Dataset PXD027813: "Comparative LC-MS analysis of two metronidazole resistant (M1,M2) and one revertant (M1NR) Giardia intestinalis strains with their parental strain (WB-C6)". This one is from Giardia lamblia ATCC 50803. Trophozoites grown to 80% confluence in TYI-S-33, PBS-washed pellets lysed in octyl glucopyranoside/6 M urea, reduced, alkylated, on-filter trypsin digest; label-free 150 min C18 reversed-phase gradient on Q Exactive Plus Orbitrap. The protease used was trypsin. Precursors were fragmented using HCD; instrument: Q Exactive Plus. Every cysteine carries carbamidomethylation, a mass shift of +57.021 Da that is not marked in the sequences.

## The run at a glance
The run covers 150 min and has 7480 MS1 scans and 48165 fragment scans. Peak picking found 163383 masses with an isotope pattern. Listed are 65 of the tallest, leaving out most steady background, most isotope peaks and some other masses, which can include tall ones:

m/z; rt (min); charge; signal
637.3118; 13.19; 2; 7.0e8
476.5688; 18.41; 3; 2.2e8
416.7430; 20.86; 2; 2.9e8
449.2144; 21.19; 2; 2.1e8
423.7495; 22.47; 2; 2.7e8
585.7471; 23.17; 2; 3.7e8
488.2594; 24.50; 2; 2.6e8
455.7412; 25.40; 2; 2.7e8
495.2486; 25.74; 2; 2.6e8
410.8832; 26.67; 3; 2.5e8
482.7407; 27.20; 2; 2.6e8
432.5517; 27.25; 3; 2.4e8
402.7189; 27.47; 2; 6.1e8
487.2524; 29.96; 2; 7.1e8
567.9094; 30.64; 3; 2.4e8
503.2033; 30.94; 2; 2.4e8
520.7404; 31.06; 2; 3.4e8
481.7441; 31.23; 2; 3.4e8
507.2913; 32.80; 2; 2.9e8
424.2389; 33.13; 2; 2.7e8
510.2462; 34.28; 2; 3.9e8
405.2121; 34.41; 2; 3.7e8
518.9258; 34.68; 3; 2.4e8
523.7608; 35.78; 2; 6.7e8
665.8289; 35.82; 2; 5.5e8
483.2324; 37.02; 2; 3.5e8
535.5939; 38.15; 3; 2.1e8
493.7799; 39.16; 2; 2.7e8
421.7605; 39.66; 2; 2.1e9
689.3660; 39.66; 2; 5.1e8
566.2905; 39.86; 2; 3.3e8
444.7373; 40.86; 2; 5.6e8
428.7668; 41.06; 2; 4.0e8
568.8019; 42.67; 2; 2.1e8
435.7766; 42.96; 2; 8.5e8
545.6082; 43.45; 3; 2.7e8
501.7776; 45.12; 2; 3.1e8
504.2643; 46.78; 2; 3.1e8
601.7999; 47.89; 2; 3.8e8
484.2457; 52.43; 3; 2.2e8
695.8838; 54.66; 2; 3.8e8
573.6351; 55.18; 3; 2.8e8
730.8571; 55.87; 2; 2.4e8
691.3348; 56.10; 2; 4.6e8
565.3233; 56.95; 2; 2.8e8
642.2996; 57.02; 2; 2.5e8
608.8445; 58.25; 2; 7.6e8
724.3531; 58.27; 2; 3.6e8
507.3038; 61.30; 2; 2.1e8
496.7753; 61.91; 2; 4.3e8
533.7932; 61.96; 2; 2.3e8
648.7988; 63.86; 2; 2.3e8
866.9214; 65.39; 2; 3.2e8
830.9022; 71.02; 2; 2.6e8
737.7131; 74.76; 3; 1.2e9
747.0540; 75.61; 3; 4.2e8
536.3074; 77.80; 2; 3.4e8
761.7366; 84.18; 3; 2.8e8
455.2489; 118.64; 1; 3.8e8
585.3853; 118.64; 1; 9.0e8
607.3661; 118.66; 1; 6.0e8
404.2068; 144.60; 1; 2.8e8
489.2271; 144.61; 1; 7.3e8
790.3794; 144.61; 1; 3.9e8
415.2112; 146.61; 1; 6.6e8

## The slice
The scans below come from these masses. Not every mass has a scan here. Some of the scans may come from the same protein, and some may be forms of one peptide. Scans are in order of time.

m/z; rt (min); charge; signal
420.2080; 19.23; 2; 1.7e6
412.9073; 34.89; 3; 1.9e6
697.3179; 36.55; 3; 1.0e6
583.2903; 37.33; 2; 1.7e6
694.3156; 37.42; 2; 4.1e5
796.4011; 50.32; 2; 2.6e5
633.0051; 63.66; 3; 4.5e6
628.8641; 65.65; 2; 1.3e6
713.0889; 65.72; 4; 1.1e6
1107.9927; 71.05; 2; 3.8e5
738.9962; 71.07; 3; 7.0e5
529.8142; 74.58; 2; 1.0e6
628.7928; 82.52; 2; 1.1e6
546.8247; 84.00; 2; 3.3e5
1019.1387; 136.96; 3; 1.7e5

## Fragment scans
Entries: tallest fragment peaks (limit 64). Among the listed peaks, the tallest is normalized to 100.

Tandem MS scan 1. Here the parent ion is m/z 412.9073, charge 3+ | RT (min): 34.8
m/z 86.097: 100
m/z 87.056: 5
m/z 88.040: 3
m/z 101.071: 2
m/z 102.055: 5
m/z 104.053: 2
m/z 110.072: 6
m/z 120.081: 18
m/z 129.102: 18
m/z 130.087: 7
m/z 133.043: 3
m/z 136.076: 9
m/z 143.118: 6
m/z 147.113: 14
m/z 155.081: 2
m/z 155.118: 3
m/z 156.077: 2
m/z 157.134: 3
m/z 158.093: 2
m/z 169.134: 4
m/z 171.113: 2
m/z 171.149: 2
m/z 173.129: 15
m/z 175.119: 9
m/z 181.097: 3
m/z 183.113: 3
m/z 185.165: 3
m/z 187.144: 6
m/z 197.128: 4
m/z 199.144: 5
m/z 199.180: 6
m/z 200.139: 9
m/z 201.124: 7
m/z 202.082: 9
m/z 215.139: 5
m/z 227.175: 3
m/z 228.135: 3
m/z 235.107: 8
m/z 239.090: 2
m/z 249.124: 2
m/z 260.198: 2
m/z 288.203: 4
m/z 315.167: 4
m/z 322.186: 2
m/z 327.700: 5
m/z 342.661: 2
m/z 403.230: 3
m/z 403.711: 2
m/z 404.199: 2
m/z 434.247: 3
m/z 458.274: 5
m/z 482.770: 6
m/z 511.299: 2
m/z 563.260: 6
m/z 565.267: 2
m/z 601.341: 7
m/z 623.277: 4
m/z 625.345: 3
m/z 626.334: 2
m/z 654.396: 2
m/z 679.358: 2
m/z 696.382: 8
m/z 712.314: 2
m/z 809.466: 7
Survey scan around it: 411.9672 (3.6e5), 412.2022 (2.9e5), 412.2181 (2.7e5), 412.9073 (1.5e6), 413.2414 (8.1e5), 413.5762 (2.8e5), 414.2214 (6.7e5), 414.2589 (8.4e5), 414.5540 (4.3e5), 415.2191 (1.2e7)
Candidate: LSNILANGHAVK
How sure: 95%
Protein: non-specific serine/threonine protein kinase (GL50803_0011554, A8B2B4)
Fragment annotation:
m/z 86.097: 100 <immonium L/I>
m/z 87.056: 5 <immonium N>
m/z 88.040: 3 <n/a>
m/z 101.071: 2 <n/a>
m/z 102.055: 5 <n/a>
m/z 104.053: 2 <n/a>
m/z 110.072: 6 <immonium H>
m/z 120.081: 18 <n/a>
m/z 129.102: 18 <y1-H2O+>
m/z 130.087: 7 <y1-NH3+>
m/z 133.043: 3 <n/a>
m/z 136.076: 9 <n/a>
m/z 143.118: 6 <internal AV-CO>
m/z 147.113: 14 <y1+>
m/z 155.081: 2 <n/a>
m/z 155.118: 3 <n/a>
m/z 156.077: 2 <n/a>
m/z 157.134: 3 <n/a>
m/z 158.093: 2 <n/a>
m/z 169.134: 4 <n/a>
m/z 171.113: 2 <internal AV>
m/z 171.149: 2 <n/a>
m/z 173.129: 15 <a2+>
m/z 175.119: 9 <n/a>
m/z 181.097: 3 <n/a>
m/z 183.113: 3 <b2-H2O+>
m/z 185.165: 3 <n/a>
m/z 187.144: 6 <n/a>
m/z 197.128: 4 <n/a>
m/z 199.144: 5 <n/a>
m/z 199.180: 6 <internal IL-CO>
m/z 200.139: 9 <internal NI-CO>
m/z 201.124: 7 <b2+>
m/z 202.082: 9 <internal SN>
m/z 215.139: 5 <n/a>
m/z 227.175: 3 <internal IL>
m/z 228.135: 3 <internal NI>
m/z 235.107: 8 <n/a>
m/z 239.090: 2 <n/a>
m/z 249.124: 2 <n/a>
m/z 260.198: 2 <n/a>
m/z 288.203: 4 <n/a>
m/z 315.167: 4 <b3+>
m/z 322.186: 2 <n/a>
m/z 327.700: 5 <n/a>
m/z 342.661: 2 <n/a>
m/z 403.230: 3 <n/a>
m/z 403.711: 2 <n/a>
m/z 404.199: 2 <n/a>
m/z 434.247: 3 <n/a>
m/z 458.274: 5 <n/a>
m/z 482.770: 6 <n/a>
m/z 511.299: 2 <y5+>
m/z 563.260: 6 <n/a>
m/z 565.267: 2 <n/a>
m/z 601.341: 7 <n/a>
m/z 623.277: 4 <n/a>
m/z 625.345: 3 <y6+>
m/z 626.334: 2 <n/a>
m/z 654.396: 2 <n/a>
m/z 679.358: 2 <y7-NH3+>
m/z 696.382: 8 <y7+>
m/z 712.314: 2 <n/a>
m/z 809.466: 7 <y8+>

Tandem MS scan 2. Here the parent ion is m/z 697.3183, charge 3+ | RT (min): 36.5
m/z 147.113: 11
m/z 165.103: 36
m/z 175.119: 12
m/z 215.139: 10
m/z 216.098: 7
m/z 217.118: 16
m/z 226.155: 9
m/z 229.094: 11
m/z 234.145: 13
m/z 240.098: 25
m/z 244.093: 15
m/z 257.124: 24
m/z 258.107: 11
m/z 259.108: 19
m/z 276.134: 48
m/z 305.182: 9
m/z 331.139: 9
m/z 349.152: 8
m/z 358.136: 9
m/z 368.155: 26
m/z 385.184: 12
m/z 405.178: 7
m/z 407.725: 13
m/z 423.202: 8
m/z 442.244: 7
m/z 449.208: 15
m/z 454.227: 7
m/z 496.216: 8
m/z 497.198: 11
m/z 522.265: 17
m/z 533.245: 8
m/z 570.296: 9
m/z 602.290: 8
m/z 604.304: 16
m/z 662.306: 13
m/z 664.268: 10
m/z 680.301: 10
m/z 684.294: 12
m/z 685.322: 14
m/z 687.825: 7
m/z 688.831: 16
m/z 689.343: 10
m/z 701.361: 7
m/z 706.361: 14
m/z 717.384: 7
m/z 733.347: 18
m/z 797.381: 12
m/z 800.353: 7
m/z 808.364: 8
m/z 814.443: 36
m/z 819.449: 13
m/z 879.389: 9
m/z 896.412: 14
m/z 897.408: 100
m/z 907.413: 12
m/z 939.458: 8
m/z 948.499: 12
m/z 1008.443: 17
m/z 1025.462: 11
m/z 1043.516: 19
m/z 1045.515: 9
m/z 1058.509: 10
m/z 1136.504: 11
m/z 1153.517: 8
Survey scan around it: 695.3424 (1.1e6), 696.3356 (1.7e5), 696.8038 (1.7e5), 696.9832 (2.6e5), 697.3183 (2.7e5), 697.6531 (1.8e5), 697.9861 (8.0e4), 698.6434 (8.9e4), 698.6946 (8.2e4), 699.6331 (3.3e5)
Candidate: FQFEQQQQQPDDQHASK selected as M+1
How sure: 99%
Protein: Kinase, VPS15 (GL50803_00113456, A8BAU3)
Fragment annotation:
m/z 147.113: 11 <y1+>
m/z 165.103: 36 <n/a>
m/z 175.119: 12 <n/a>
m/z 215.139: 10 <n/a>
m/z 216.098: 7 <internal DQ-CO>
m/z 217.118: 16 <y2-NH3+>
m/z 226.155: 9 <n/a>
m/z 229.094: 11 <n/a>
m/z 234.145: 13 <y2+>
m/z 240.098: 25 <internal EQ-H2O>
m/z 244.093: 15 <internal DQ>
m/z 257.124: 24 <internal QQ>
m/z 258.107: 11 <internal EQ>
m/z 259.108: 19 <b2-NH3+>
m/z 276.134: 48 <b2+>
m/z 305.182: 9 <y3+>
m/z 331.139: 9 <n/a>
m/z 349.152: 8 <n/a>
m/z 358.136: 9 <n/a>
m/z 368.155: 26 <n/a>
m/z 385.184: 12 <internal QQQ>
m/z 405.178: 7 <internal QFE>
m/z 407.725: 13 <n/a>
m/z 423.202: 8 <b3+>
m/z 442.244: 7 <y4+>
m/z 449.208: 15 <y8++>
m/z 454.227: 7 <n/a>
m/z 496.216: 8 <n/a>
m/z 497.198: 11 <n/a>
m/z 522.265: 17 <n/a>
m/z 533.245: 8 <n/a>
m/z 570.296: 9 <y5+>
m/z 602.290: 8 <n/a>
m/z 604.304: 16 <n/a>
m/z 662.306: 13 <n/a>
m/z 664.268: 10 <internal PDDQHA>
m/z 680.301: 10 <b5+>
m/z 684.294: 12 <n/a>
m/z 685.322: 14 <y6+>
m/z 687.825: 7 <n/a>
m/z 688.831: 16 <n/a>
m/z 689.343: 10 <n/a>
m/z 701.361: 7 <n/a>
m/z 706.361: 14 <n/a>
m/z 717.384: 7 <n/a>
m/z 733.347: 18 <n/a>
m/z 797.381: 12 <n/a>
m/z 800.353: 7 <y7+>
m/z 808.364: 8 <b6+>
m/z 814.443: 36 <n/a>
m/z 819.449: 13 <n/a>
m/z 879.389: 9 <y8-H2O+>
m/z 896.412: 14 <n/a>
m/z 897.408: 100 <y8+>
m/z 907.413: 12 <y15++>
m/z 939.458: 8 <n/a>
m/z 948.499: 12 <n/a>
m/z 1008.443: 17 <y9-NH3+>
m/z 1025.462: 11 <y9+>
m/z 1043.516: 19 <n/a>
m/z 1045.515: 9 <n/a>
m/z 1058.509: 10 <n/a>
m/z 1136.504: 11 <y10-NH3+>
m/z 1153.517: 8 <y10+>

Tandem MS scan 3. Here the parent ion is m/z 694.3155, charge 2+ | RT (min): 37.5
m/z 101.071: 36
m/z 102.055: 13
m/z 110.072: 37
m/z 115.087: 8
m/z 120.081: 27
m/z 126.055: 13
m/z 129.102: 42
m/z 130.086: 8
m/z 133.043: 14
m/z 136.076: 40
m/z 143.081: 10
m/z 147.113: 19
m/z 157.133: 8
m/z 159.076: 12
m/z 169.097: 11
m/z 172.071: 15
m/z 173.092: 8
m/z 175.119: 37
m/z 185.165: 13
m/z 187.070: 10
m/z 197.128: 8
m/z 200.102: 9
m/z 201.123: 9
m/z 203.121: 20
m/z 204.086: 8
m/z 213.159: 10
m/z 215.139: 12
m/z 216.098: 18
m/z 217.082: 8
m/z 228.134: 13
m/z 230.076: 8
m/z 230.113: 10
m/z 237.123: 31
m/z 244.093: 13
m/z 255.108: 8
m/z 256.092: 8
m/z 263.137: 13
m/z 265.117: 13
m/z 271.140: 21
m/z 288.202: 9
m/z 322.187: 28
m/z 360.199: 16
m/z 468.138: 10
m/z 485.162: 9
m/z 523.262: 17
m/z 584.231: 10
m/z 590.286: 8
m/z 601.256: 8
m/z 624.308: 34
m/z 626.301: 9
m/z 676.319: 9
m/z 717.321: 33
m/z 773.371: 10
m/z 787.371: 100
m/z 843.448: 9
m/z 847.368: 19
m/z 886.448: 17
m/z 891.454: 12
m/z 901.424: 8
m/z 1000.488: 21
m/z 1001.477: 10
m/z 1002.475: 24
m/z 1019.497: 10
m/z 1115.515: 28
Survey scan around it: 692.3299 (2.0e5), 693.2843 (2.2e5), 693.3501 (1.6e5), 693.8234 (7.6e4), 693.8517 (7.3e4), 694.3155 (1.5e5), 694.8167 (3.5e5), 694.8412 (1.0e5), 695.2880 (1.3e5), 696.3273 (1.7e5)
Candidate: NGTDNVYTYGQR
How sure: 99%
Protein: Uncharacterized protein (GL50803_0015445, D3KH10)
Fragment annotation:
m/z 101.071: 36 <immonium Q>
m/z 102.055: 13 <n/a>
m/z 110.072: 37 <n/a>
m/z 115.087: 8 <n/a>
m/z 120.081: 27 <n/a>
m/z 126.055: 13 <n/a>
m/z 129.102: 42 <n/a>
m/z 130.086: 8 <n/a>
m/z 133.043: 14 <n/a>
m/z 136.076: 40 <immonium Y>
m/z 143.081: 10 <n/a>
m/z 147.113: 19 <n/a>
m/z 157.133: 8 <n/a>
m/z 159.076: 12 <n/a>
m/z 169.097: 11 <n/a>
m/z 172.071: 15 <b2+>
m/z 173.092: 8 <n/a>
m/z 175.119: 37 <y1+>
m/z 185.165: 13 <n/a>
m/z 187.070: 10 <n/a>
m/z 197.128: 8 <n/a>
m/z 200.102: 9 <n/a>
m/z 201.123: 9 <n/a>
m/z 203.121: 20 <n/a>
m/z 204.086: 8 <n/a>
m/z 213.159: 10 <n/a>
m/z 215.139: 12 <n/a>
m/z 216.098: 18 <n/a>
m/z 217.082: 8 <n/a>
m/z 228.134: 13 <n/a>
m/z 230.076: 8 <n/a>
m/z 230.113: 10 <n/a>
m/z 237.123: 31 <n/a>
m/z 244.093: 13 <n/a>
m/z 255.108: 8 <b3-H2O+>
m/z 256.092: 8 <b3-NH3+>
m/z 263.137: 13 <n/a>
m/z 265.117: 13 <n/a>
m/z 271.140: 21 <n/a>
m/z 288.202: 9 <n/a>
m/z 322.187: 28 <n/a>
m/z 360.199: 16 <y3+>
m/z 468.138: 10 <n/a>
m/z 485.162: 9 <b5-NH3+>
m/z 523.262: 17 <y4+>
m/z 584.231: 10 <b6-NH3+>
m/z 590.286: 8 <n/a>
m/z 601.256: 8 <b6+>
m/z 624.308: 34 <y5+>
m/z 626.301: 9 <n/a>
m/z 676.319: 9 <n/a>
m/z 717.321: 33 <n/a>
m/z 773.371: 10 <n/a>
m/z 787.371: 100 <y6+>
m/z 843.448: 9 <n/a>
m/z 847.368: 19 <b8-H2O+>
m/z 886.448: 17 <y7+>
m/z 891.454: 12 <n/a>
m/z 901.424: 8 <n/a>
m/z 1000.488: 21 <y8+>
m/z 1001.477: 10 <n/a>
m/z 1002.475: 24 <n/a>
m/z 1019.497: 10 <n/a>
m/z 1115.515: 28 <y9+>

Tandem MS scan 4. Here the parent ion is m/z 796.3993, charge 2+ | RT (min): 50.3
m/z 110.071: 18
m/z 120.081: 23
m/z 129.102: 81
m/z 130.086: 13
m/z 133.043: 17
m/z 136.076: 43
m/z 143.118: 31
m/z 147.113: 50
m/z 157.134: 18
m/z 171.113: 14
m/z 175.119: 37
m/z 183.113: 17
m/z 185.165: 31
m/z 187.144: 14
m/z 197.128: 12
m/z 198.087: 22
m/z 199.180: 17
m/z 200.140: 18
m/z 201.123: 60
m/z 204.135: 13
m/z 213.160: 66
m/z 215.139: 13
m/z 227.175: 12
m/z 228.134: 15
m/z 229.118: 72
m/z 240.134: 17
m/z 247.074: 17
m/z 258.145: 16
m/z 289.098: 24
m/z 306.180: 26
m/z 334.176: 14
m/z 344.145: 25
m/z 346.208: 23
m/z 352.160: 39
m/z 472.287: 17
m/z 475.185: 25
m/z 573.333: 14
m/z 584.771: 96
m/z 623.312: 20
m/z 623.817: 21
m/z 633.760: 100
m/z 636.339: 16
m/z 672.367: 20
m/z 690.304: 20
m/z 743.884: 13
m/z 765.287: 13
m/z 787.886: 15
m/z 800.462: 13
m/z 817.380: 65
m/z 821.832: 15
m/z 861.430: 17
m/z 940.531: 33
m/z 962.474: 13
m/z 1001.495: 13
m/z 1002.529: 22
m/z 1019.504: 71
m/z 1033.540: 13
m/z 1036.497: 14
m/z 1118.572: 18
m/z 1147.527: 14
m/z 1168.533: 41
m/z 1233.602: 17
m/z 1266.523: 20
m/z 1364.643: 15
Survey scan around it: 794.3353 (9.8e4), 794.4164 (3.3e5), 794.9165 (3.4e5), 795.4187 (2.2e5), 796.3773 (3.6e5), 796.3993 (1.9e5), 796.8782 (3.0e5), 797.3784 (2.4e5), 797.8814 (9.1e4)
Candidate: VEDMLSDKPTEIGR selected as M+2
How sure: 99%
Protein: Kinase, VPS15 (GL50803_00113456, A8BAU3)
Fragment annotation:
m/z 110.071: 18 <n/a>
m/z 120.081: 23 <n/a>
m/z 129.102: 81 <n/a>
m/z 130.086: 13 <n/a>
m/z 133.043: 17 <n/a>
m/z 136.076: 43 <n/a>
m/z 143.118: 31 <n/a>
m/z 147.113: 50 <n/a>
m/z 157.134: 18 <n/a>
m/z 171.113: 14 <n/a>
m/z 175.119: 37 <y1+>
m/z 183.113: 17 <n/a>
m/z 185.165: 31 <n/a>
m/z 187.144: 14 <n/a>
m/z 197.128: 12 <n/a>
m/z 198.087: 22 <n/a>
m/z 199.180: 17 <n/a>
m/z 200.140: 18 <n/a>
m/z 201.123: 60 <a2+>
m/z 204.135: 13 <n/a>
m/z 213.160: 66 <n/a>
m/z 215.139: 13 <n/a>
m/z 227.175: 12 <n/a>
m/z 228.134: 15 <n/a>
m/z 229.118: 72 <b2+>
m/z 240.134: 17 <n/a>
m/z 247.074: 17 <n/a>
m/z 258.145: 16 <n/a>
m/z 289.098: 24 <n/a>
m/z 306.180: 26 <n/a>
m/z 334.176: 14 <n/a>
m/z 344.145: 25 <b3+>
m/z 346.208: 23 <n/a>
m/z 352.160: 39 <n/a>
m/z 472.287: 17 <n/a>
m/z 475.185: 25 <b4+>
m/z 573.333: 14 <n/a>
m/z 584.771: 96 <n/a>
m/z 623.312: 20 <n/a>
m/z 623.817: 21 <n/a>
m/z 633.760: 100 <n/a>
m/z 636.339: 16 <n/a>
m/z 672.367: 20 <y6+>
m/z 690.304: 20 <n/a>
m/z 743.884: 13 <n/a>
m/z 765.287: 13 <n/a>
m/z 787.886: 15 <n/a>
m/z 800.462: 13 <y7+>
m/z 817.380: 65 <n/a>
m/z 821.832: 15 <n/a>
m/z 861.430: 17 <n/a>
m/z 940.531: 33 <n/a>
m/z 962.474: 13 <n/a>
m/z 1001.495: 13 <n/a>
m/z 1002.529: 22 <y9+>
m/z 1019.504: 71 <n/a>
m/z 1033.540: 13 <n/a>
m/z 1036.497: 14 <n/a>
m/z 1118.572: 18 <n/a>
m/z 1147.527: 14 <n/a>
m/z 1168.533: 41 <n/a>
m/z 1233.602: 17 <n/a>
m/z 1266.523: 20 <n/a>
m/z 1364.643: 15 <n/a>

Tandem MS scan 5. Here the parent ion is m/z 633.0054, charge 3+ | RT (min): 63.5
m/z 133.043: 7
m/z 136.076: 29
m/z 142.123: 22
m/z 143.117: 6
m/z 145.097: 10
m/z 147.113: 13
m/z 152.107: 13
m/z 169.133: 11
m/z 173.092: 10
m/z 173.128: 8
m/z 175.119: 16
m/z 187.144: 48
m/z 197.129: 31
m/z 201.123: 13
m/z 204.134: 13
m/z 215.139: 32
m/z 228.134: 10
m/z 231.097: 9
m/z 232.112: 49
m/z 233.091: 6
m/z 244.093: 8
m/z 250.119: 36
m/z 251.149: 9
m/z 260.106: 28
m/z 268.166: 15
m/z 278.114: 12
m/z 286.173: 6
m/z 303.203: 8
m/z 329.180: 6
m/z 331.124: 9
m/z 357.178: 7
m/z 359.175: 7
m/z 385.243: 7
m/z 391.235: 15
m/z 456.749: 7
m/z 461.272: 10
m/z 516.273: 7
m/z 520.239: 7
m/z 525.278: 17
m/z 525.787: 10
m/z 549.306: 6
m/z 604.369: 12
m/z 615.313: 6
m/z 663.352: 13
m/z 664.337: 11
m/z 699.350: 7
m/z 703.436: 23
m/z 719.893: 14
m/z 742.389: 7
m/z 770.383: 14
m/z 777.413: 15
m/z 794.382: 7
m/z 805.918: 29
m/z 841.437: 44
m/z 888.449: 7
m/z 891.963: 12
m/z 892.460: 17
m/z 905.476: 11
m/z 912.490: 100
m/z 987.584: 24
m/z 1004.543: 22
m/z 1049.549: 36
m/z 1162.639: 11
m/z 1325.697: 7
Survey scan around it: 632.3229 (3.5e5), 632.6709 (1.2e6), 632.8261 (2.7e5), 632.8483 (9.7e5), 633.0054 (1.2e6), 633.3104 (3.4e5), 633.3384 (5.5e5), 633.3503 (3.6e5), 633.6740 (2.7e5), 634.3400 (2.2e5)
Candidate: LTAGDIYLHPQAQEALR selected as M+1
How sure: 99%
Protein: non-specific serine/threonine protein kinase (GL50803_0011554, A8B2B4)
Fragment annotation:
m/z 133.043: 7 <n/a>
m/z 136.076: 29 <immonium Y>
m/z 142.123: 22 <n/a>
m/z 143.117: 6 <n/a>
m/z 145.097: 10 <internal TA-CO>
m/z 147.113: 13 <n/a>
m/z 152.107: 13 <n/a>
m/z 169.133: 11 <n/a>
m/z 173.092: 10 <internal TA>
m/z 173.128: 8 <n/a>
m/z 175.119: 16 <y1+>
m/z 187.144: 48 <a2+>
m/z 197.129: 31 <b2-H2O+>
m/z 201.123: 13 <n/a>
m/z 204.134: 13 <n/a>
m/z 215.139: 32 <b2+>
m/z 228.134: 10 <n/a>
m/z 231.097: 9 <n/a>
m/z 232.112: 49 <n/a>
m/z 233.091: 6 <n/a>
m/z 244.093: 8 <internal AGD>
m/z 250.119: 36 <n/a>
m/z 251.149: 9 <internal LH>
m/z 260.106: 28 <n/a>
m/z 268.166: 15 <b3-H2O+>
m/z 278.114: 12 <n/a>
m/z 286.173: 6 <b3+>
m/z 303.203: 8 <n/a>
m/z 329.180: 6 <n/a>
m/z 331.124: 9 <n/a>
m/z 357.178: 7 <internal AGDI>
m/z 359.175: 7 <n/a>
m/z 385.243: 7 <n/a>
m/z 391.235: 15 <n/a>
m/z 456.749: 7 <y8++>
m/z 461.272: 10 <n/a>
m/z 516.273: 7 <y9-H2O++>
m/z 520.239: 7 <n/a>
m/z 525.278: 17 <y9++>
m/z 525.787: 10 <n/a>
m/z 549.306: 6 <n/a>
m/z 604.369: 12 <n/a>
m/z 615.313: 6 <n/a>
m/z 663.352: 13 <y11++>
m/z 664.337: 11 <n/a>
m/z 699.350: 7 <n/a>
m/z 703.436: 23 <n/a>
m/z 719.893: 14 <y12++>
m/z 742.389: 7 <n/a>
m/z 770.383: 14 <n/a>
m/z 777.413: 15 <y13++>
m/z 794.382: 7 <n/a>
m/z 805.918: 29 <y14++>
m/z 841.437: 44 <y15++>
m/z 888.449: 7 <n/a>
m/z 891.963: 12 <y16++>
m/z 892.460: 17 <y16++ isotope>
m/z 905.476: 11 <n/a>
m/z 912.490: 100 <y8+>
m/z 987.584: 24 <n/a>
m/z 1004.543: 22 <n/a>
m/z 1049.549: 36 <y9+>
m/z 1162.639: 11 <y10+>
m/z 1325.697: 7 <y11+>

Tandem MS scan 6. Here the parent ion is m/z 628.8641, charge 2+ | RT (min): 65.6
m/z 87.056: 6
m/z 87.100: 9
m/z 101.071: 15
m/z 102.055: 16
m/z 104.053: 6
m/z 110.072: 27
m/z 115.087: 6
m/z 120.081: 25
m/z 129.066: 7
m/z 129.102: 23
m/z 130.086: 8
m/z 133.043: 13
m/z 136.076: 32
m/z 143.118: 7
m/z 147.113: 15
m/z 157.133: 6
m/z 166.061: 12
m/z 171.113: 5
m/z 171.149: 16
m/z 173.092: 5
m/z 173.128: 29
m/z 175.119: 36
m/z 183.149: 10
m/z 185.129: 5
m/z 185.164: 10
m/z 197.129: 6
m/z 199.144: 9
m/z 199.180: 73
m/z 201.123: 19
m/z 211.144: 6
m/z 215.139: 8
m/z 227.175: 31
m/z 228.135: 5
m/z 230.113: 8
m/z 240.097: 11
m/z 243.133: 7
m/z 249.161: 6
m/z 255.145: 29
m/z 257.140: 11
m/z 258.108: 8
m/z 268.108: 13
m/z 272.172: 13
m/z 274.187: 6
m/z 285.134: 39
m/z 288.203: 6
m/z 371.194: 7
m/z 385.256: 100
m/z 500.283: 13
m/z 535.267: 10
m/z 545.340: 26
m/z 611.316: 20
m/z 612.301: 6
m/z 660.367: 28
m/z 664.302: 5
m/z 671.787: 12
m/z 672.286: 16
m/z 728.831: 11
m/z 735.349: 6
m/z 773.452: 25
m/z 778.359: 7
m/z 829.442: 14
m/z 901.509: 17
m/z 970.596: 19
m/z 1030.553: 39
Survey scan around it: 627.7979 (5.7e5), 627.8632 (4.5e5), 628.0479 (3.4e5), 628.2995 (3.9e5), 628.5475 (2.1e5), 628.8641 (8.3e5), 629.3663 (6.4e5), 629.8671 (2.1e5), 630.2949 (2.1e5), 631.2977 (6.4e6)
Candidate: IIEQLDGTVLR
How sure: 99%
Protein: Kinase, VPS15 (GL50803_00113456, A8BAU3)
Fragment annotation:
m/z 87.056: 6 <n/a>
m/z 87.100: 9 <n/a>
m/z 101.071: 15 <immonium Q>
m/z 102.055: 16 <immonium E>
m/z 104.053: 6 <n/a>
m/z 110.072: 27 <n/a>
m/z 115.087: 6 <n/a>
m/z 120.081: 25 <n/a>
m/z 129.066: 7 <n/a>
m/z 129.102: 23 <n/a>
m/z 130.086: 8 <n/a>
m/z 133.043: 13 <n/a>
m/z 136.076: 32 <n/a>
m/z 143.118: 7 <n/a>
m/z 147.113: 15 <n/a>
m/z 157.133: 6 <n/a>
m/z 166.061: 12 <n/a>
m/z 171.113: 5 <n/a>
m/z 171.149: 16 <n/a>
m/z 173.092: 5 <n/a>
m/z 173.128: 29 <n/a>
m/z 175.119: 36 <y1+>
m/z 183.149: 10 <n/a>
m/z 185.129: 5 <n/a>
m/z 185.164: 10 <n/a>
m/z 197.129: 6 <n/a>
m/z 199.144: 9 <n/a>
m/z 199.180: 73 <a2+>
m/z 201.123: 19 <n/a>
m/z 211.144: 6 <n/a>
m/z 215.139: 8 <n/a>
m/z 227.175: 31 <b2+>
m/z 228.135: 5 <n/a>
m/z 230.113: 8 <n/a>
m/z 240.097: 11 <n/a>
m/z 243.133: 7 <n/a>
m/z 249.161: 6 <n/a>
m/z 255.145: 29 <n/a>
m/z 257.140: 11 <n/a>
m/z 258.108: 8 <n/a>
m/z 268.108: 13 <n/a>
m/z 272.172: 13 <n/a>
m/z 274.187: 6 <n/a>
m/z 285.134: 39 <n/a>
m/z 288.203: 6 <y2+>
m/z 371.194: 7 <internal IEQ>
m/z 385.256: 100 <n/a>
m/z 500.283: 13 <n/a>
m/z 535.267: 10 <n/a>
m/z 545.340: 26 <y5+>
m/z 611.316: 20 <n/a>
m/z 612.301: 6 <n/a>
m/z 660.367: 28 <y6+>
m/z 664.302: 5 <n/a>
m/z 671.787: 12 <n/a>
m/z 672.286: 16 <n/a>
m/z 728.831: 11 <n/a>
m/z 735.349: 6 <n/a>
m/z 773.452: 25 <y7+>
m/z 778.359: 7 <n/a>
m/z 829.442: 14 <n/a>
m/z 901.509: 17 <y8+>
m/z 970.596: 19 <n/a>
m/z 1030.553: 39 <y9+>

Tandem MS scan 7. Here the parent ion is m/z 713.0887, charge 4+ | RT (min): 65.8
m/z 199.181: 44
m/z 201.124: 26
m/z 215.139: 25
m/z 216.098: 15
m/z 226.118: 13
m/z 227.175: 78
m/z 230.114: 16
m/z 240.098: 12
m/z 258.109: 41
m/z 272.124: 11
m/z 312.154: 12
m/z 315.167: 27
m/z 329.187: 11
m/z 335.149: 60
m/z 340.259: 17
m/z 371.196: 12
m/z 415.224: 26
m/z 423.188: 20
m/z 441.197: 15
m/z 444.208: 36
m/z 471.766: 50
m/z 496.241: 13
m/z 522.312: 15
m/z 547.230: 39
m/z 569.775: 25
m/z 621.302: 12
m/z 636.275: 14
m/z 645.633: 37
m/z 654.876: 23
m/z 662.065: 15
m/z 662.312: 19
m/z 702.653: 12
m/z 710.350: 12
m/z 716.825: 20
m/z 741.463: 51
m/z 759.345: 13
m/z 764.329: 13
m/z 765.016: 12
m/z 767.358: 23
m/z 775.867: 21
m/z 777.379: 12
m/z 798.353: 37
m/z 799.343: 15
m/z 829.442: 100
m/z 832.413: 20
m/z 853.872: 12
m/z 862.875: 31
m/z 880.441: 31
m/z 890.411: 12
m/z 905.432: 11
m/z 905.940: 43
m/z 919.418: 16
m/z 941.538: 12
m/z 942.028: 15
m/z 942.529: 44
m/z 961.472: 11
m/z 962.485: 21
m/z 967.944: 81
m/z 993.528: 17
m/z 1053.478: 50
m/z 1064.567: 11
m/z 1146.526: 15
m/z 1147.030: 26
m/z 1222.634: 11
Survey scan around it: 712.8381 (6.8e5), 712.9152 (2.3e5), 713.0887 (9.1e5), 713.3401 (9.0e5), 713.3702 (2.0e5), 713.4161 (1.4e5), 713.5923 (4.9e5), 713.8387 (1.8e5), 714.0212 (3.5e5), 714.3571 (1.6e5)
Candidate: SVQEISVGNPLEYGHNSFTNKPDCR selected as M+1
How sure: 99%
Protein: Uncharacterized protein (GL50803_0015445, D3KH10)
Fragment annotation:
m/z 199.181: 44 <n/a>
m/z 201.124: 26 <n/a>
m/z 215.139: 25 <n/a>
m/z 216.098: 15 <n/a>
m/z 226.118: 13 <n/a>
m/z 227.175: 78 <n/a>
m/z 230.114: 16 <n/a>
m/z 240.098: 12 <n/a>
m/z 258.109: 41 <n/a>
m/z 272.124: 11 <n/a>
m/z 312.154: 12 <n/a>
m/z 315.167: 27 <b3+>
m/z 329.187: 11 <n/a>
m/z 335.149: 60 <y2+>
m/z 340.259: 17 <n/a>
m/z 371.196: 12 <n/a>
m/z 415.224: 26 <n/a>
m/z 423.188: 20 <n/a>
m/z 441.197: 15 <n/a>
m/z 444.208: 36 <b4+>
m/z 471.766: 50 <n/a>
m/z 496.241: 13 <n/a>
m/z 522.312: 15 <n/a>
m/z 547.230: 39 <y4+>
m/z 569.775: 25 <n/a>
m/z 621.302: 12 <n/a>
m/z 636.275: 14 <n/a>
m/z 645.633: 37 <y16+++>
m/z 654.876: 23 <n/a>
m/z 662.065: 15 <n/a>
m/z 662.312: 19 <n/a>
m/z 702.653: 12 <y18+++>
m/z 710.350: 12 <n/a>
m/z 716.825: 20 <y12++>
m/z 741.463: 51 <n/a>
m/z 759.345: 13 <n/a>
m/z 764.329: 13 <n/a>
m/z 765.016: 12 <n/a>
m/z 767.358: 23 <n/a>
m/z 775.867: 21 <n/a>
m/z 777.379: 12 <n/a>
m/z 798.353: 37 <y13++>
m/z 799.343: 15 <n/a>
m/z 829.442: 100 <n/a>
m/z 832.413: 20 <n/a>
m/z 853.872: 12 <y14-H2O++>
m/z 862.875: 31 <y14++>
m/z 880.441: 31 <n/a>
m/z 890.411: 12 <y7+>
m/z 905.432: 11 <n/a>
m/z 905.940: 43 <n/a>
m/z 919.418: 16 <y15++>
m/z 941.538: 12 <n/a>
m/z 942.028: 15 <n/a>
m/z 942.529: 44 <n/a>
m/z 961.472: 11 <n/a>
m/z 962.485: 21 <n/a>
m/z 967.944: 81 <y16++>
m/z 993.528: 17 <n/a>
m/z 1053.478: 50 <y18++>
m/z 1064.567: 11 <n/a>
m/z 1146.526: 15 <y20++>
m/z 1147.030: 26 <y20++ isotope>
m/z 1222.634: 11 <n/a>

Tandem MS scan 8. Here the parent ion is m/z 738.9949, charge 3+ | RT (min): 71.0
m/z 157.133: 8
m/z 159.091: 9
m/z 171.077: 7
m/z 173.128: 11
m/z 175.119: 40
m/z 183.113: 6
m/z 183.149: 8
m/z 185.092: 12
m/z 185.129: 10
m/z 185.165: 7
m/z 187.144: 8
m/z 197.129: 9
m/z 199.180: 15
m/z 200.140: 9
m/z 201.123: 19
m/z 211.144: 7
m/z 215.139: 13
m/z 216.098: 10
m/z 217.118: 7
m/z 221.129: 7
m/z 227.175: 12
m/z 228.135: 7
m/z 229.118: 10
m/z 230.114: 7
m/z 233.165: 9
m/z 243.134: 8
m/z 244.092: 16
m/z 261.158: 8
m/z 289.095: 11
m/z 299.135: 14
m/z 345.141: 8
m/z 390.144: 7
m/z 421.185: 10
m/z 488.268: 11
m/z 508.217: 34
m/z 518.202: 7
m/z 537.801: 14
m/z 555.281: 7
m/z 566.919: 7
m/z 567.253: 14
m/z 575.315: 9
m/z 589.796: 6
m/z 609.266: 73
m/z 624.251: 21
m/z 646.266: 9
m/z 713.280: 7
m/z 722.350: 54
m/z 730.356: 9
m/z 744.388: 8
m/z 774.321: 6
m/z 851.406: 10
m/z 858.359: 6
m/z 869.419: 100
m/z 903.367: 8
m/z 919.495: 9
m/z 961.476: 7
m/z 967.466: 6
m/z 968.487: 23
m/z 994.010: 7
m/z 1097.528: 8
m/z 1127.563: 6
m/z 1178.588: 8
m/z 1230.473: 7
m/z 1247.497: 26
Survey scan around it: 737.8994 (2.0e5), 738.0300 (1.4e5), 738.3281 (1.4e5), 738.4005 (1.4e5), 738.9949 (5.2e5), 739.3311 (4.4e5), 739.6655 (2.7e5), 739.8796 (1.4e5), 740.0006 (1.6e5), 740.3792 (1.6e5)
Candidate: AGCTGAQQETNEVFLTSMDR
How sure: 99%
Protein: Uncharacterized protein (GL50803_0015445, D3KH10)
Fragment annotation:
m/z 157.133: 8 <n/a>
m/z 159.091: 9 <n/a>
m/z 171.077: 7 <n/a>
m/z 173.128: 11 <n/a>
m/z 175.119: 40 <y1+>
m/z 183.113: 6 <n/a>
m/z 183.149: 8 <n/a>
m/z 185.092: 12 <n/a>
m/z 185.129: 10 <n/a>
m/z 185.165: 7 <n/a>
m/z 187.144: 8 <internal LT-CO>
m/z 197.129: 9 <internal LT-H2O>
m/z 199.180: 15 <n/a>
m/z 200.140: 9 <n/a>
m/z 201.123: 19 <internal EV-CO>
m/z 211.144: 7 <n/a>
m/z 215.139: 13 <internal LT>
m/z 216.098: 10 <internal TN>
m/z 217.118: 7 <n/a>
m/z 221.129: 7 <n/a>
m/z 227.175: 12 <n/a>
m/z 228.135: 7 <n/a>
m/z 229.118: 10 <internal EV>
m/z 230.114: 7 <internal TGA>
m/z 233.165: 9 <internal FL-CO>
m/z 243.134: 8 <n/a>
m/z 244.092: 16 <internal NE>
m/z 261.158: 8 <internal FL>
m/z 289.095: 11 <b3+>
m/z 299.135: 14 <n/a>
m/z 345.141: 8 <internal ETN>
m/z 390.144: 7 <b4+>
m/z 421.185: 10 <y3+>
m/z 488.268: 11 <n/a>
m/z 508.217: 34 <y4+>
m/z 518.202: 7 <b6+>
m/z 537.801: 14 <n/a>
m/z 555.281: 7 <n/a>
m/z 566.919: 7 <n/a>
m/z 567.253: 14 <n/a>
m/z 575.315: 9 <n/a>
m/z 589.796: 6 <n/a>
m/z 609.266: 73 <y5+>
m/z 624.251: 21 <n/a>
m/z 646.266: 9 <b7+>
m/z 713.280: 7 <n/a>
m/z 722.350: 54 <y6+>
m/z 730.356: 9 <n/a>
m/z 744.388: 8 <n/a>
m/z 774.321: 6 <b8+>
m/z 851.406: 10 <y7-H2O+>
m/z 858.359: 6 <n/a>
m/z 869.419: 100 <y7+>
m/z 903.367: 8 <b9+>
m/z 919.495: 9 <n/a>
m/z 961.476: 7 <n/a>
m/z 967.466: 6 <n/a>
m/z 968.487: 23 <y8+>
m/z 994.010: 7 <n/a>
m/z 1097.528: 8 <y9+>
m/z 1127.563: 6 <n/a>
m/z 1178.588: 8 <n/a>
m/z 1230.473: 7 <b12-NH3+>
m/z 1247.497: 26 <b12+>

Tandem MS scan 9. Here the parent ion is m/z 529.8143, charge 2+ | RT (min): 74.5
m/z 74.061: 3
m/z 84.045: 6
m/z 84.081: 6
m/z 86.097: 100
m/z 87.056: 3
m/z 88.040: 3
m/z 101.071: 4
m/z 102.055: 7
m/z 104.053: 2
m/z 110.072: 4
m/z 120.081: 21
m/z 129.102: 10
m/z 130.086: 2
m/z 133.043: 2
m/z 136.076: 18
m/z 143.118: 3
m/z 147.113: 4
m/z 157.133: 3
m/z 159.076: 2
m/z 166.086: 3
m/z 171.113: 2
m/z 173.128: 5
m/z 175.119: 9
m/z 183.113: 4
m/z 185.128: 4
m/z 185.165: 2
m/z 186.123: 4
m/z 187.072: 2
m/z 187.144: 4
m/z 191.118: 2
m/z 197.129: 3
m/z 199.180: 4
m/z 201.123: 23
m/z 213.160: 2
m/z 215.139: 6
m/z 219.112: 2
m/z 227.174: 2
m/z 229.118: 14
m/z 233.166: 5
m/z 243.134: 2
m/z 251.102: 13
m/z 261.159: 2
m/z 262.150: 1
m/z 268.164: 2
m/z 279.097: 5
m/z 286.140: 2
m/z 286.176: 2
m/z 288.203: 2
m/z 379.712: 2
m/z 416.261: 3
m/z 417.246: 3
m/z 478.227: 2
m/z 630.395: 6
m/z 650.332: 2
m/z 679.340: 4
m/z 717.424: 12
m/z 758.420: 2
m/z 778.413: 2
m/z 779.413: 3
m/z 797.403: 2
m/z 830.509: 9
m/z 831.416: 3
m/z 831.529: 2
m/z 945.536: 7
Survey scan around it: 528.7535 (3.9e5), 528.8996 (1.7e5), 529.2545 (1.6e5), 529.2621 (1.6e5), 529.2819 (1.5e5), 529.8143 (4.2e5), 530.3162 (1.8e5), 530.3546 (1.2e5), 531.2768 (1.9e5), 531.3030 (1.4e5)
Candidate: IDLSTLQIR
How sure: 99%
Protein: Kinase, VPS15 (GL50803_00113456, A8BAU3)
Fragment annotation:
m/z 74.061: 3 <immonium T>
m/z 84.045: 6 <immonium Q-NH3>
m/z 84.081: 6 <n/a>
m/z 86.097: 100 <immonium L/I>
m/z 87.056: 3 <n/a>
m/z 88.040: 3 <immonium D>
m/z 101.071: 4 <immonium Q>
m/z 102.055: 7 <n/a>
m/z 104.053: 2 <n/a>
m/z 110.072: 4 <n/a>
m/z 120.081: 21 <n/a>
m/z 129.102: 10 <n/a>
m/z 130.086: 2 <n/a>
m/z 133.043: 2 <n/a>
m/z 136.076: 18 <n/a>
m/z 143.118: 3 <n/a>
m/z 147.113: 4 <n/a>
m/z 157.133: 3 <n/a>
m/z 159.076: 2 <n/a>
m/z 166.086: 3 <n/a>
m/z 171.113: 2 <n/a>
m/z 173.128: 5 <n/a>
m/z 175.119: 9 <y1+>
m/z 183.113: 4 <n/a>
m/z 185.128: 4 <n/a>
m/z 185.165: 2 <n/a>
m/z 186.123: 4 <n/a>
m/z 187.072: 2 <n/a>
m/z 187.144: 4 <internal TL-CO>
m/z 191.118: 2 <n/a>
m/z 197.129: 3 <internal TL-H2O>
m/z 199.180: 4 <n/a>
m/z 201.123: 23 <a2+>
m/z 213.160: 2 <n/a>
m/z 215.139: 6 <internal TL>
m/z 219.112: 2 <n/a>
m/z 227.174: 2 <n/a>
m/z 229.118: 14 <b2+>
m/z 233.166: 5 <n/a>
m/z 243.134: 2 <n/a>
m/z 251.102: 13 <n/a>
m/z 261.159: 2 <n/a>
m/z 262.150: 1 <n/a>
m/z 268.164: 2 <n/a>
m/z 279.097: 5 <n/a>
m/z 286.140: 2 <n/a>
m/z 286.176: 2 <n/a>
m/z 288.203: 2 <y2+>
m/z 379.712: 2 <n/a>
m/z 416.261: 3 <y3+>
m/z 417.246: 3 <n/a>
m/z 478.227: 2 <n/a>
m/z 630.395: 6 <y5+>
m/z 650.332: 2 <n/a>
m/z 679.340: 4 <n/a>
m/z 717.424: 12 <y6+>
m/z 758.420: 2 <n/a>
m/z 778.413: 2 <n/a>
m/z 779.413: 3 <n/a>
m/z 797.403: 2 <n/a>
m/z 830.509: 9 <y7+>
m/z 831.416: 3 <n/a>
m/z 831.529: 2 <n/a>
m/z 945.536: 7 <y8+>

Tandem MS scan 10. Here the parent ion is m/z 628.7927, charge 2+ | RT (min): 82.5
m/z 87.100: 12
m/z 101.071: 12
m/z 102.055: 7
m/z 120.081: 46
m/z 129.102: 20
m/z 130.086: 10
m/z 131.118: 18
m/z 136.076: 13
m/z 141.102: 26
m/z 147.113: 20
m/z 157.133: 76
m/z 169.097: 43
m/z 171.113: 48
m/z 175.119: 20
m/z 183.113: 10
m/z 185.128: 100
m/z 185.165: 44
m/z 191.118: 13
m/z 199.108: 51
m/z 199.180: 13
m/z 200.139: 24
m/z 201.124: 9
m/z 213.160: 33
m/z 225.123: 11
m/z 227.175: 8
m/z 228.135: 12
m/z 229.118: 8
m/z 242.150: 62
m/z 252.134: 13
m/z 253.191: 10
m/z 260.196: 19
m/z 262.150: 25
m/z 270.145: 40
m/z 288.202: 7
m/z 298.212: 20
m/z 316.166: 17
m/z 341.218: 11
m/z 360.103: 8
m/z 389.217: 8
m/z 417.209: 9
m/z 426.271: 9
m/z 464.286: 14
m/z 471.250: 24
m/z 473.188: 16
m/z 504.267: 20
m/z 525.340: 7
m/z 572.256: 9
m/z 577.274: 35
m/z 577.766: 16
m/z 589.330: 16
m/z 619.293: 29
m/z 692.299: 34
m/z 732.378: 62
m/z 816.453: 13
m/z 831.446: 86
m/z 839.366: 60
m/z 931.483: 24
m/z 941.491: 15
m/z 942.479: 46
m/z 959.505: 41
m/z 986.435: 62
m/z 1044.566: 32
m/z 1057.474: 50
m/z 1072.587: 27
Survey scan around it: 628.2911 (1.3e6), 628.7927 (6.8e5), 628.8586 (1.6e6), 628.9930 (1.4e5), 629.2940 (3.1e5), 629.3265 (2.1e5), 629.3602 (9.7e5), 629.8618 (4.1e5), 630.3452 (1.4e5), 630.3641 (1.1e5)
Candidate: TPAFFDWESR selected as M+1
How sure: 99%
Protein: Uncharacterized protein (GL50803_0015445, D3KH10)
Fragment annotation:
m/z 87.100: 12 <n/a>
m/z 101.071: 12 <n/a>
m/z 102.055: 7 <immonium E>
m/z 120.081: 46 <immonium F>
m/z 129.102: 20 <n/a>
m/z 130.086: 10 <n/a>
m/z 131.118: 18 <n/a>
m/z 136.076: 13 <n/a>
m/z 141.102: 26 <n/a>
m/z 147.113: 20 <n/a>
m/z 157.133: 76 <n/a>
m/z 169.097: 43 <n/a>
m/z 171.113: 48 <a2+>
m/z 175.119: 20 <y1+>
m/z 183.113: 10 <n/a>
m/z 185.128: 100 <n/a>
m/z 185.165: 44 <n/a>
m/z 191.118: 13 <n/a>
m/z 199.108: 51 <b2+>
m/z 199.180: 13 <n/a>
m/z 200.139: 24 <n/a>
m/z 201.124: 9 <n/a>
m/z 213.160: 33 <n/a>
m/z 225.123: 11 <n/a>
m/z 227.175: 8 <n/a>
m/z 228.135: 12 <n/a>
m/z 229.118: 8 <n/a>
m/z 242.150: 62 <a3+>
m/z 252.134: 13 <b3-H2O+>
m/z 253.191: 10 <n/a>
m/z 260.196: 19 <n/a>
m/z 262.150: 25 <y2+>
m/z 270.145: 40 <b3+>
m/z 288.202: 7 <n/a>
m/z 298.212: 20 <n/a>
m/z 316.166: 17 <internal PAF>
m/z 341.218: 11 <n/a>
m/z 360.103: 8 <n/a>
m/z 389.217: 8 <a4+>
m/z 417.209: 9 <b4+>
m/z 426.271: 9 <n/a>
m/z 464.286: 14 <n/a>
m/z 471.250: 24 <n/a>
m/z 473.188: 16 <n/a>
m/z 504.267: 20 <n/a>
m/z 525.340: 7 <n/a>
m/z 572.256: 9 <n/a>
m/z 577.274: 35 <y4+>
m/z 577.766: 16 <y9++>
m/z 589.330: 16 <n/a>
m/z 619.293: 29 <n/a>
m/z 692.299: 34 <y5+>
m/z 732.378: 62 <n/a>
m/z 816.453: 13 <n/a>
m/z 831.446: 86 <n/a>
m/z 839.366: 60 <y6+>
m/z 931.483: 24 <n/a>
m/z 941.491: 15 <n/a>
m/z 942.479: 46 <n/a>
m/z 959.505: 41 <n/a>
m/z 986.435: 62 <y7+>
m/z 1044.566: 32 <n/a>
m/z 1057.474: 50 <y8+>
m/z 1072.587: 27 <n/a>

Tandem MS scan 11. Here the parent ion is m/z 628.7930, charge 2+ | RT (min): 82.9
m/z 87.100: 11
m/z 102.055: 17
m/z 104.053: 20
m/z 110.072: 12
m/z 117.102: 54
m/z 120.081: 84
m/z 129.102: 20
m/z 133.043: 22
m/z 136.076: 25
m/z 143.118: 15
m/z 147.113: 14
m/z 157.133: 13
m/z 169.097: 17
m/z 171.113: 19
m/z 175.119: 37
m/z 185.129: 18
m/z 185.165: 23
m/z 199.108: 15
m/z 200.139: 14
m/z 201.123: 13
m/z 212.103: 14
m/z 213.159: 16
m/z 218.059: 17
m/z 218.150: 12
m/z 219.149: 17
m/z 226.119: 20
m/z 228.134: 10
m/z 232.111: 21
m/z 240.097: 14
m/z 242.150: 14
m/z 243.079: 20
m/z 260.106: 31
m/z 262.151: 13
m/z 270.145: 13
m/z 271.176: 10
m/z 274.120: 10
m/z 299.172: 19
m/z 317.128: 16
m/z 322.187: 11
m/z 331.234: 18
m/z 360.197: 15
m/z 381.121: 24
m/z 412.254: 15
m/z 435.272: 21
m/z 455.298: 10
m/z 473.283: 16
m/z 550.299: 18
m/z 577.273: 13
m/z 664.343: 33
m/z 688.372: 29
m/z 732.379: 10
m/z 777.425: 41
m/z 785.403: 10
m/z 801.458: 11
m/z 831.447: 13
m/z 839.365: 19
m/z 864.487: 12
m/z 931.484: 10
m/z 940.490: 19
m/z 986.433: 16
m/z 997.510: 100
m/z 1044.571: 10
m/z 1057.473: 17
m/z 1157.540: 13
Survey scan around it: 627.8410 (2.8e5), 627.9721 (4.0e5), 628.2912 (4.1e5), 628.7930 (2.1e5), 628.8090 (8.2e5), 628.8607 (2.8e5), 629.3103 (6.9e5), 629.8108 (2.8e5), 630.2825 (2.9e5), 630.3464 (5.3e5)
Candidate: TPAFFDWESR selected as M+1
How sure: 85%
Protein: Uncharacterized protein (GL50803_0015445, D3KH10)
Fragment annotation:
m/z 87.100: 11 <n/a>
m/z 102.055: 17 <immonium E>
m/z 104.053: 20 <n/a>
m/z 110.072: 12 <n/a>
m/z 117.102: 54 <n/a>
m/z 120.081: 84 <immonium F>
m/z 129.102: 20 <n/a>
m/z 133.043: 22 <n/a>
m/z 136.076: 25 <n/a>
m/z 143.118: 15 <n/a>
m/z 147.113: 14 <n/a>
m/z 157.133: 13 <n/a>
m/z 169.097: 17 <n/a>
m/z 171.113: 19 <a2+>
m/z 175.119: 37 <y1+>
m/z 185.129: 18 <n/a>
m/z 185.165: 23 <n/a>
m/z 199.108: 15 <b2+>
m/z 200.139: 14 <n/a>
m/z 201.123: 13 <n/a>
m/z 212.103: 14 <n/a>
m/z 213.159: 16 <n/a>
m/z 218.059: 17 <n/a>
m/z 218.150: 12 <n/a>
m/z 219.149: 17 <n/a>
m/z 226.119: 20 <n/a>
m/z 228.134: 10 <n/a>
m/z 232.111: 21 <n/a>
m/z 240.097: 14 <n/a>
m/z 242.150: 14 <a3+>
m/z 243.079: 20 <n/a>
m/z 260.106: 31 <n/a>
m/z 262.151: 13 <y2+>
m/z 270.145: 13 <b3+>
m/z 271.176: 10 <n/a>
m/z 274.120: 10 <n/a>
m/z 299.172: 19 <n/a>
m/z 317.128: 16 <n/a>
m/z 322.187: 11 <n/a>
m/z 331.234: 18 <n/a>
m/z 360.197: 15 <n/a>
m/z 381.121: 24 <n/a>
m/z 412.254: 15 <n/a>
m/z 435.272: 21 <n/a>
m/z 455.298: 10 <n/a>
m/z 473.283: 16 <n/a>
m/z 550.299: 18 <n/a>
m/z 577.273: 13 <y4+>
m/z 664.343: 33 <n/a>
m/z 688.372: 29 <n/a>
m/z 732.379: 10 <n/a>
m/z 777.425: 41 <n/a>
m/z 785.403: 10 <n/a>
m/z 801.458: 11 <n/a>
m/z 831.447: 13 <n/a>
m/z 839.365: 19 <y6+>
m/z 864.487: 12 <n/a>
m/z 931.484: 10 <n/a>
m/z 940.490: 19 <n/a>
m/z 986.433: 16 <y7+>
m/z 997.510: 100 <n/a>
m/z 1044.571: 10 <n/a>
m/z 1057.473: 17 <y8+>
m/z 1157.540: 13 <n/a>

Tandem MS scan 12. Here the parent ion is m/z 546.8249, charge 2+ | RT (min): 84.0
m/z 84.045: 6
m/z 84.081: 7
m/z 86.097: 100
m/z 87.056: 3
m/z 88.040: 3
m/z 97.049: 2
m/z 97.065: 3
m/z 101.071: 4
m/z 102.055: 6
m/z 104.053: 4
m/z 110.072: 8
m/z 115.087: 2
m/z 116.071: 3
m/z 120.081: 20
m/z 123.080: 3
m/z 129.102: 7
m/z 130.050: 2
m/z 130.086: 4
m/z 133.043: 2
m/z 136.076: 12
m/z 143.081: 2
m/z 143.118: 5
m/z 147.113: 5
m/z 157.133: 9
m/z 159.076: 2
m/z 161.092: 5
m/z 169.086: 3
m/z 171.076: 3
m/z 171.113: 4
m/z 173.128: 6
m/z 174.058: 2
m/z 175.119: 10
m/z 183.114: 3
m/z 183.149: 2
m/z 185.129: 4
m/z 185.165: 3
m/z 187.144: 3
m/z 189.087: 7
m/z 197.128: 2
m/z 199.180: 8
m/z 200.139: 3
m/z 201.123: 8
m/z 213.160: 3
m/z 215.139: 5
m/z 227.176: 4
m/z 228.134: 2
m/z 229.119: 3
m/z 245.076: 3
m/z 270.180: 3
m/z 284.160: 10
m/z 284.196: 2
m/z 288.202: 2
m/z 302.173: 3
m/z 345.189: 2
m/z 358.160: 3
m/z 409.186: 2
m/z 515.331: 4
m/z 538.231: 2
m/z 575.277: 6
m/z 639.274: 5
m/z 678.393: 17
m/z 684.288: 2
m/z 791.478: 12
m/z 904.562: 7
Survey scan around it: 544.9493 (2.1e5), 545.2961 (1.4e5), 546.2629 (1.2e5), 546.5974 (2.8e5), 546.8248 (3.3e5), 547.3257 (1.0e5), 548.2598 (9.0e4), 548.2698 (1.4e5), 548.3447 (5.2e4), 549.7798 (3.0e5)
Candidate: TSLLYNILR
How sure: 99%
Protein: Kinase, VPS15 (GL50803_00113456, A8BAU3)
Fragment annotation:
m/z 84.045: 6 <n/a>
m/z 84.081: 7 <n/a>
m/z 86.097: 100 <immonium L/I>
m/z 87.056: 3 <immonium N>
m/z 88.040: 3 <n/a>
m/z 97.049: 2 <n/a>
m/z 97.065: 3 <n/a>
m/z 101.071: 4 <n/a>
m/z 102.055: 6 <n/a>
m/z 104.053: 4 <n/a>
m/z 110.072: 8 <n/a>
m/z 115.087: 2 <n/a>
m/z 116.071: 3 <n/a>
m/z 120.081: 20 <n/a>
m/z 123.080: 3 <n/a>
m/z 129.102: 7 <n/a>
m/z 130.050: 2 <n/a>
m/z 130.086: 4 <n/a>
m/z 133.043: 2 <n/a>
m/z 136.076: 12 <immonium Y>
m/z 143.081: 2 <n/a>
m/z 143.118: 5 <n/a>
m/z 147.113: 5 <n/a>
m/z 157.133: 9 <n/a>
m/z 159.076: 2 <n/a>
m/z 161.092: 5 <a2+>
m/z 169.086: 3 <n/a>
m/z 171.076: 3 <b2-H2O+>
m/z 171.113: 4 <n/a>
m/z 173.128: 6 <internal SL-CO>
m/z 174.058: 2 <n/a>
m/z 175.119: 10 <y1+>
m/z 183.114: 3 <internal SL-H2O>
m/z 183.149: 2 <n/a>
m/z 185.129: 4 <n/a>
m/z 185.165: 3 <n/a>
m/z 187.144: 3 <n/a>
m/z 189.087: 7 <b2+>
m/z 197.128: 2 <n/a>
m/z 199.180: 8 <internal LL-CO>
m/z 200.139: 3 <internal NI-CO>
m/z 201.123: 8 <internal SL>
m/z 213.160: 3 <n/a>
m/z 215.139: 5 <n/a>
m/z 227.176: 4 <internal LL>
m/z 228.134: 2 <internal NI>
m/z 229.119: 3 <n/a>
m/z 245.076: 3 <n/a>
m/z 270.180: 3 <n/a>
m/z 284.160: 10 <b3-H2O+>
m/z 284.196: 2 <n/a>
m/z 288.202: 2 <y2+>
m/z 302.173: 3 <b3+>
m/z 345.189: 2 <n/a>
m/z 358.160: 3 <n/a>
m/z 409.186: 2 <n/a>
m/z 515.331: 4 <y4+>
m/z 538.231: 2 <n/a>
m/z 575.277: 6 <n/a>
m/z 639.274: 5 <n/a>
m/z 678.393: 17 <y5+>
m/z 684.288: 2 <n/a>
m/z 791.478: 12 <y6+>
m/z 904.562: 7 <y7+>

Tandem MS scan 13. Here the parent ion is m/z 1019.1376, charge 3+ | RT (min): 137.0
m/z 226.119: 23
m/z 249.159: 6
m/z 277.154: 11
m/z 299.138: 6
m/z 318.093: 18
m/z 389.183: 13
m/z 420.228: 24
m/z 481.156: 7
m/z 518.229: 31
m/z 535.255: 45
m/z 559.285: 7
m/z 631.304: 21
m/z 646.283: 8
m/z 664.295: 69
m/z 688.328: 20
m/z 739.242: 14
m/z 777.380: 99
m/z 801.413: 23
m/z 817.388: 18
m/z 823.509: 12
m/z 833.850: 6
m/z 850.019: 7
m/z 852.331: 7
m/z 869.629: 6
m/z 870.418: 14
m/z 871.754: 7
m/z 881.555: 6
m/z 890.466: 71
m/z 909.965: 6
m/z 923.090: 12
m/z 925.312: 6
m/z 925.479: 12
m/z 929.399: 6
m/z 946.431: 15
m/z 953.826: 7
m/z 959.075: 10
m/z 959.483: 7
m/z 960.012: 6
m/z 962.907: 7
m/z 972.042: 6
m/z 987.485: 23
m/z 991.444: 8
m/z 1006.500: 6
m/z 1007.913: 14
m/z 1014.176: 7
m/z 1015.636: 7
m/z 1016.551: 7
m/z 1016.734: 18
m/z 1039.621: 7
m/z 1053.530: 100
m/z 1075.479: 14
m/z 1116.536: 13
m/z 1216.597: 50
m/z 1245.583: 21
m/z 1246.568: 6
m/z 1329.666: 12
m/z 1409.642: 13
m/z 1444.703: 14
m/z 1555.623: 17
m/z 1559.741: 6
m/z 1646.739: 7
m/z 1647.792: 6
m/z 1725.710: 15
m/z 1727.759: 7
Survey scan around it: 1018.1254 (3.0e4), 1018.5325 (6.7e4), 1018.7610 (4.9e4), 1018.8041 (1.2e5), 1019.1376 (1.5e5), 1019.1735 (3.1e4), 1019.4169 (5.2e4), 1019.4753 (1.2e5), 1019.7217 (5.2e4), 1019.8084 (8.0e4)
Candidate: VAPQYELWEEYSDDLYYLIEDCLK selected as M+1
How sure: 99%
Protein: non-specific serine/threonine protein kinase (GL50803_0011554, A8B2B4)
Fragment annotation:
m/z 226.119: 23 <internal PQ>
m/z 249.159: 6 <internal LY-CO>
m/z 277.154: 11 <internal LY>
m/z 299.138: 6 <n/a>
m/z 318.093: 18 <internal SDD>
m/z 389.183: 13 <internal PQY>
m/z 420.228: 24 <y3+>
m/z 481.156: 7 <internal YSDD>
m/z 518.229: 31 <y4-NH3+>
m/z 535.255: 45 <y4+>
m/z 559.285: 7 <b5+>
m/z 631.304: 21 <internal PQYEL>
m/z 646.283: 8 <y5-H2O+>
m/z 664.295: 69 <y5+>
m/z 688.328: 20 <b6+>
m/z 739.242: 14 <n/a>
m/z 777.380: 99 <y6+>
m/z 801.413: 23 <b7+>
m/z 817.388: 18 <internal PQYELW>
m/z 823.509: 12 <n/a>
m/z 833.850: 6 <n/a>
m/z 850.019: 7 <n/a>
m/z 852.331: 7 <n/a>
m/z 869.629: 6 <n/a>
m/z 870.418: 14 <n/a>
m/z 871.754: 7 <n/a>
m/z 881.555: 6 <n/a>
m/z 890.466: 71 <y7+>
m/z 909.965: 6 <n/a>
m/z 923.090: 12 <n/a>
m/z 925.312: 6 <n/a>
m/z 925.479: 12 <n/a>
m/z 929.399: 6 <n/a>
m/z 946.431: 15 <n/a>
m/z 953.826: 7 <n/a>
m/z 959.075: 10 <n/a>
m/z 959.483: 7 <n/a>
m/z 960.012: 6 <n/a>
m/z 962.907: 7 <n/a>
m/z 972.042: 6 <n/a>
m/z 987.485: 23 <b8+>
m/z 991.444: 8 <n/a>
m/z 1006.500: 6 <n/a>
m/z 1007.913: 14 <n/a>
m/z 1014.176: 7 <n/a>
m/z 1015.636: 7 <n/a>
m/z 1016.551: 7 <n/a>
m/z 1016.734: 18 <n/a>
m/z 1039.621: 7 <n/a>
m/z 1053.530: 100 <y8+>
m/z 1075.479: 14 <n/a>
m/z 1116.536: 13 <b9+>
m/z 1216.597: 50 <y9+>
m/z 1245.583: 21 <b10+>
m/z 1246.568: 6 <n/a>
m/z 1329.666: 12 <y10+>
m/z 1409.642: 13 <n/a>
m/z 1444.703: 14 <y11+>
m/z 1555.623: 17 <n/a>
m/z 1559.741: 6 <y12+>
m/z 1646.739: 7 <y13+>
m/z 1647.792: 6 <n/a>
m/z 1725.710: 15 <b14+>
m/z 1727.759: 7 <n/a>

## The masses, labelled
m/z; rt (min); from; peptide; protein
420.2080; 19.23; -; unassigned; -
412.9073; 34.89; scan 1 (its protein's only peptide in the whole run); LSNILANGHAVK; non-specific serine/threonine protein kinase (A8B2B4) (rests on one peptide)
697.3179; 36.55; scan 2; FQFEQQQQQPDDQHASK selected as M+1; Kinase, VPS15 (A8BAU3)
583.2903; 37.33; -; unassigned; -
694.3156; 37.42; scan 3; NGTDNVYTYGQR; Uncharacterized protein (D3KH10)
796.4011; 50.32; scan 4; VEDMLSDKPTEIGR selected as M+2; Kinase, VPS15 (A8BAU3)
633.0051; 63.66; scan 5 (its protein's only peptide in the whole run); LTAGDIYLHPQAQEALR selected as M+1; non-specific serine/threonine protein kinase (A8B2B4) (rests on one peptide)
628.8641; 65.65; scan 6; IIEQLDGTVLR; Kinase, VPS15 (A8BAU3)
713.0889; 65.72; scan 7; SVQEISVGNPLEYGHNSFTNKPDCR selected as M+1; Uncharacterized protein (D3KH10)
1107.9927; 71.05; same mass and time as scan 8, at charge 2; AGCTGAQQETNEVFLTSMDR; Uncharacterized protein (D3KH10)
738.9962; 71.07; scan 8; AGCTGAQQETNEVFLTSMDR; Uncharacterized protein (D3KH10)
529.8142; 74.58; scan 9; IDLSTLQIR; Kinase, VPS15 (A8BAU3)
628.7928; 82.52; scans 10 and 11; TPAFFDWESR selected as M+1; Uncharacterized protein (D3KH10)
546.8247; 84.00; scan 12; TSLLYNILR; Kinase, VPS15 (A8BAU3)
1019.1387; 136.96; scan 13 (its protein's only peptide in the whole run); VAPQYELWEEYSDDLYYLIEDCLK selected as M+1; non-specific serine/threonine protein kinase (A8B2B4) (rests on one peptide)

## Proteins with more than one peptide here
- Scans 1, 5 and 13: 3 peptides of non-specific serine/threonine protein kinase (GL50803_0011554, A8B2B4). These scans cover residues 145-156, 221-244 and 251-267 of its 273 residues.
- Scans 2, 4, 6, 9 and 12: 5 peptides of Kinase, VPS15 (GL50803_00113456, A8BAU3). These scans cover residues 280-288, 355-371, 426-436, 661-669 and 1300-1313 of its 2088 residues.
- Scans 3, 7, 8, 10 and 11: 4 peptides of Uncharacterized protein (GL50803_0015445, D3KH10). These scans cover residues 150-179, 207-218 and 236-260 of its 286 residues.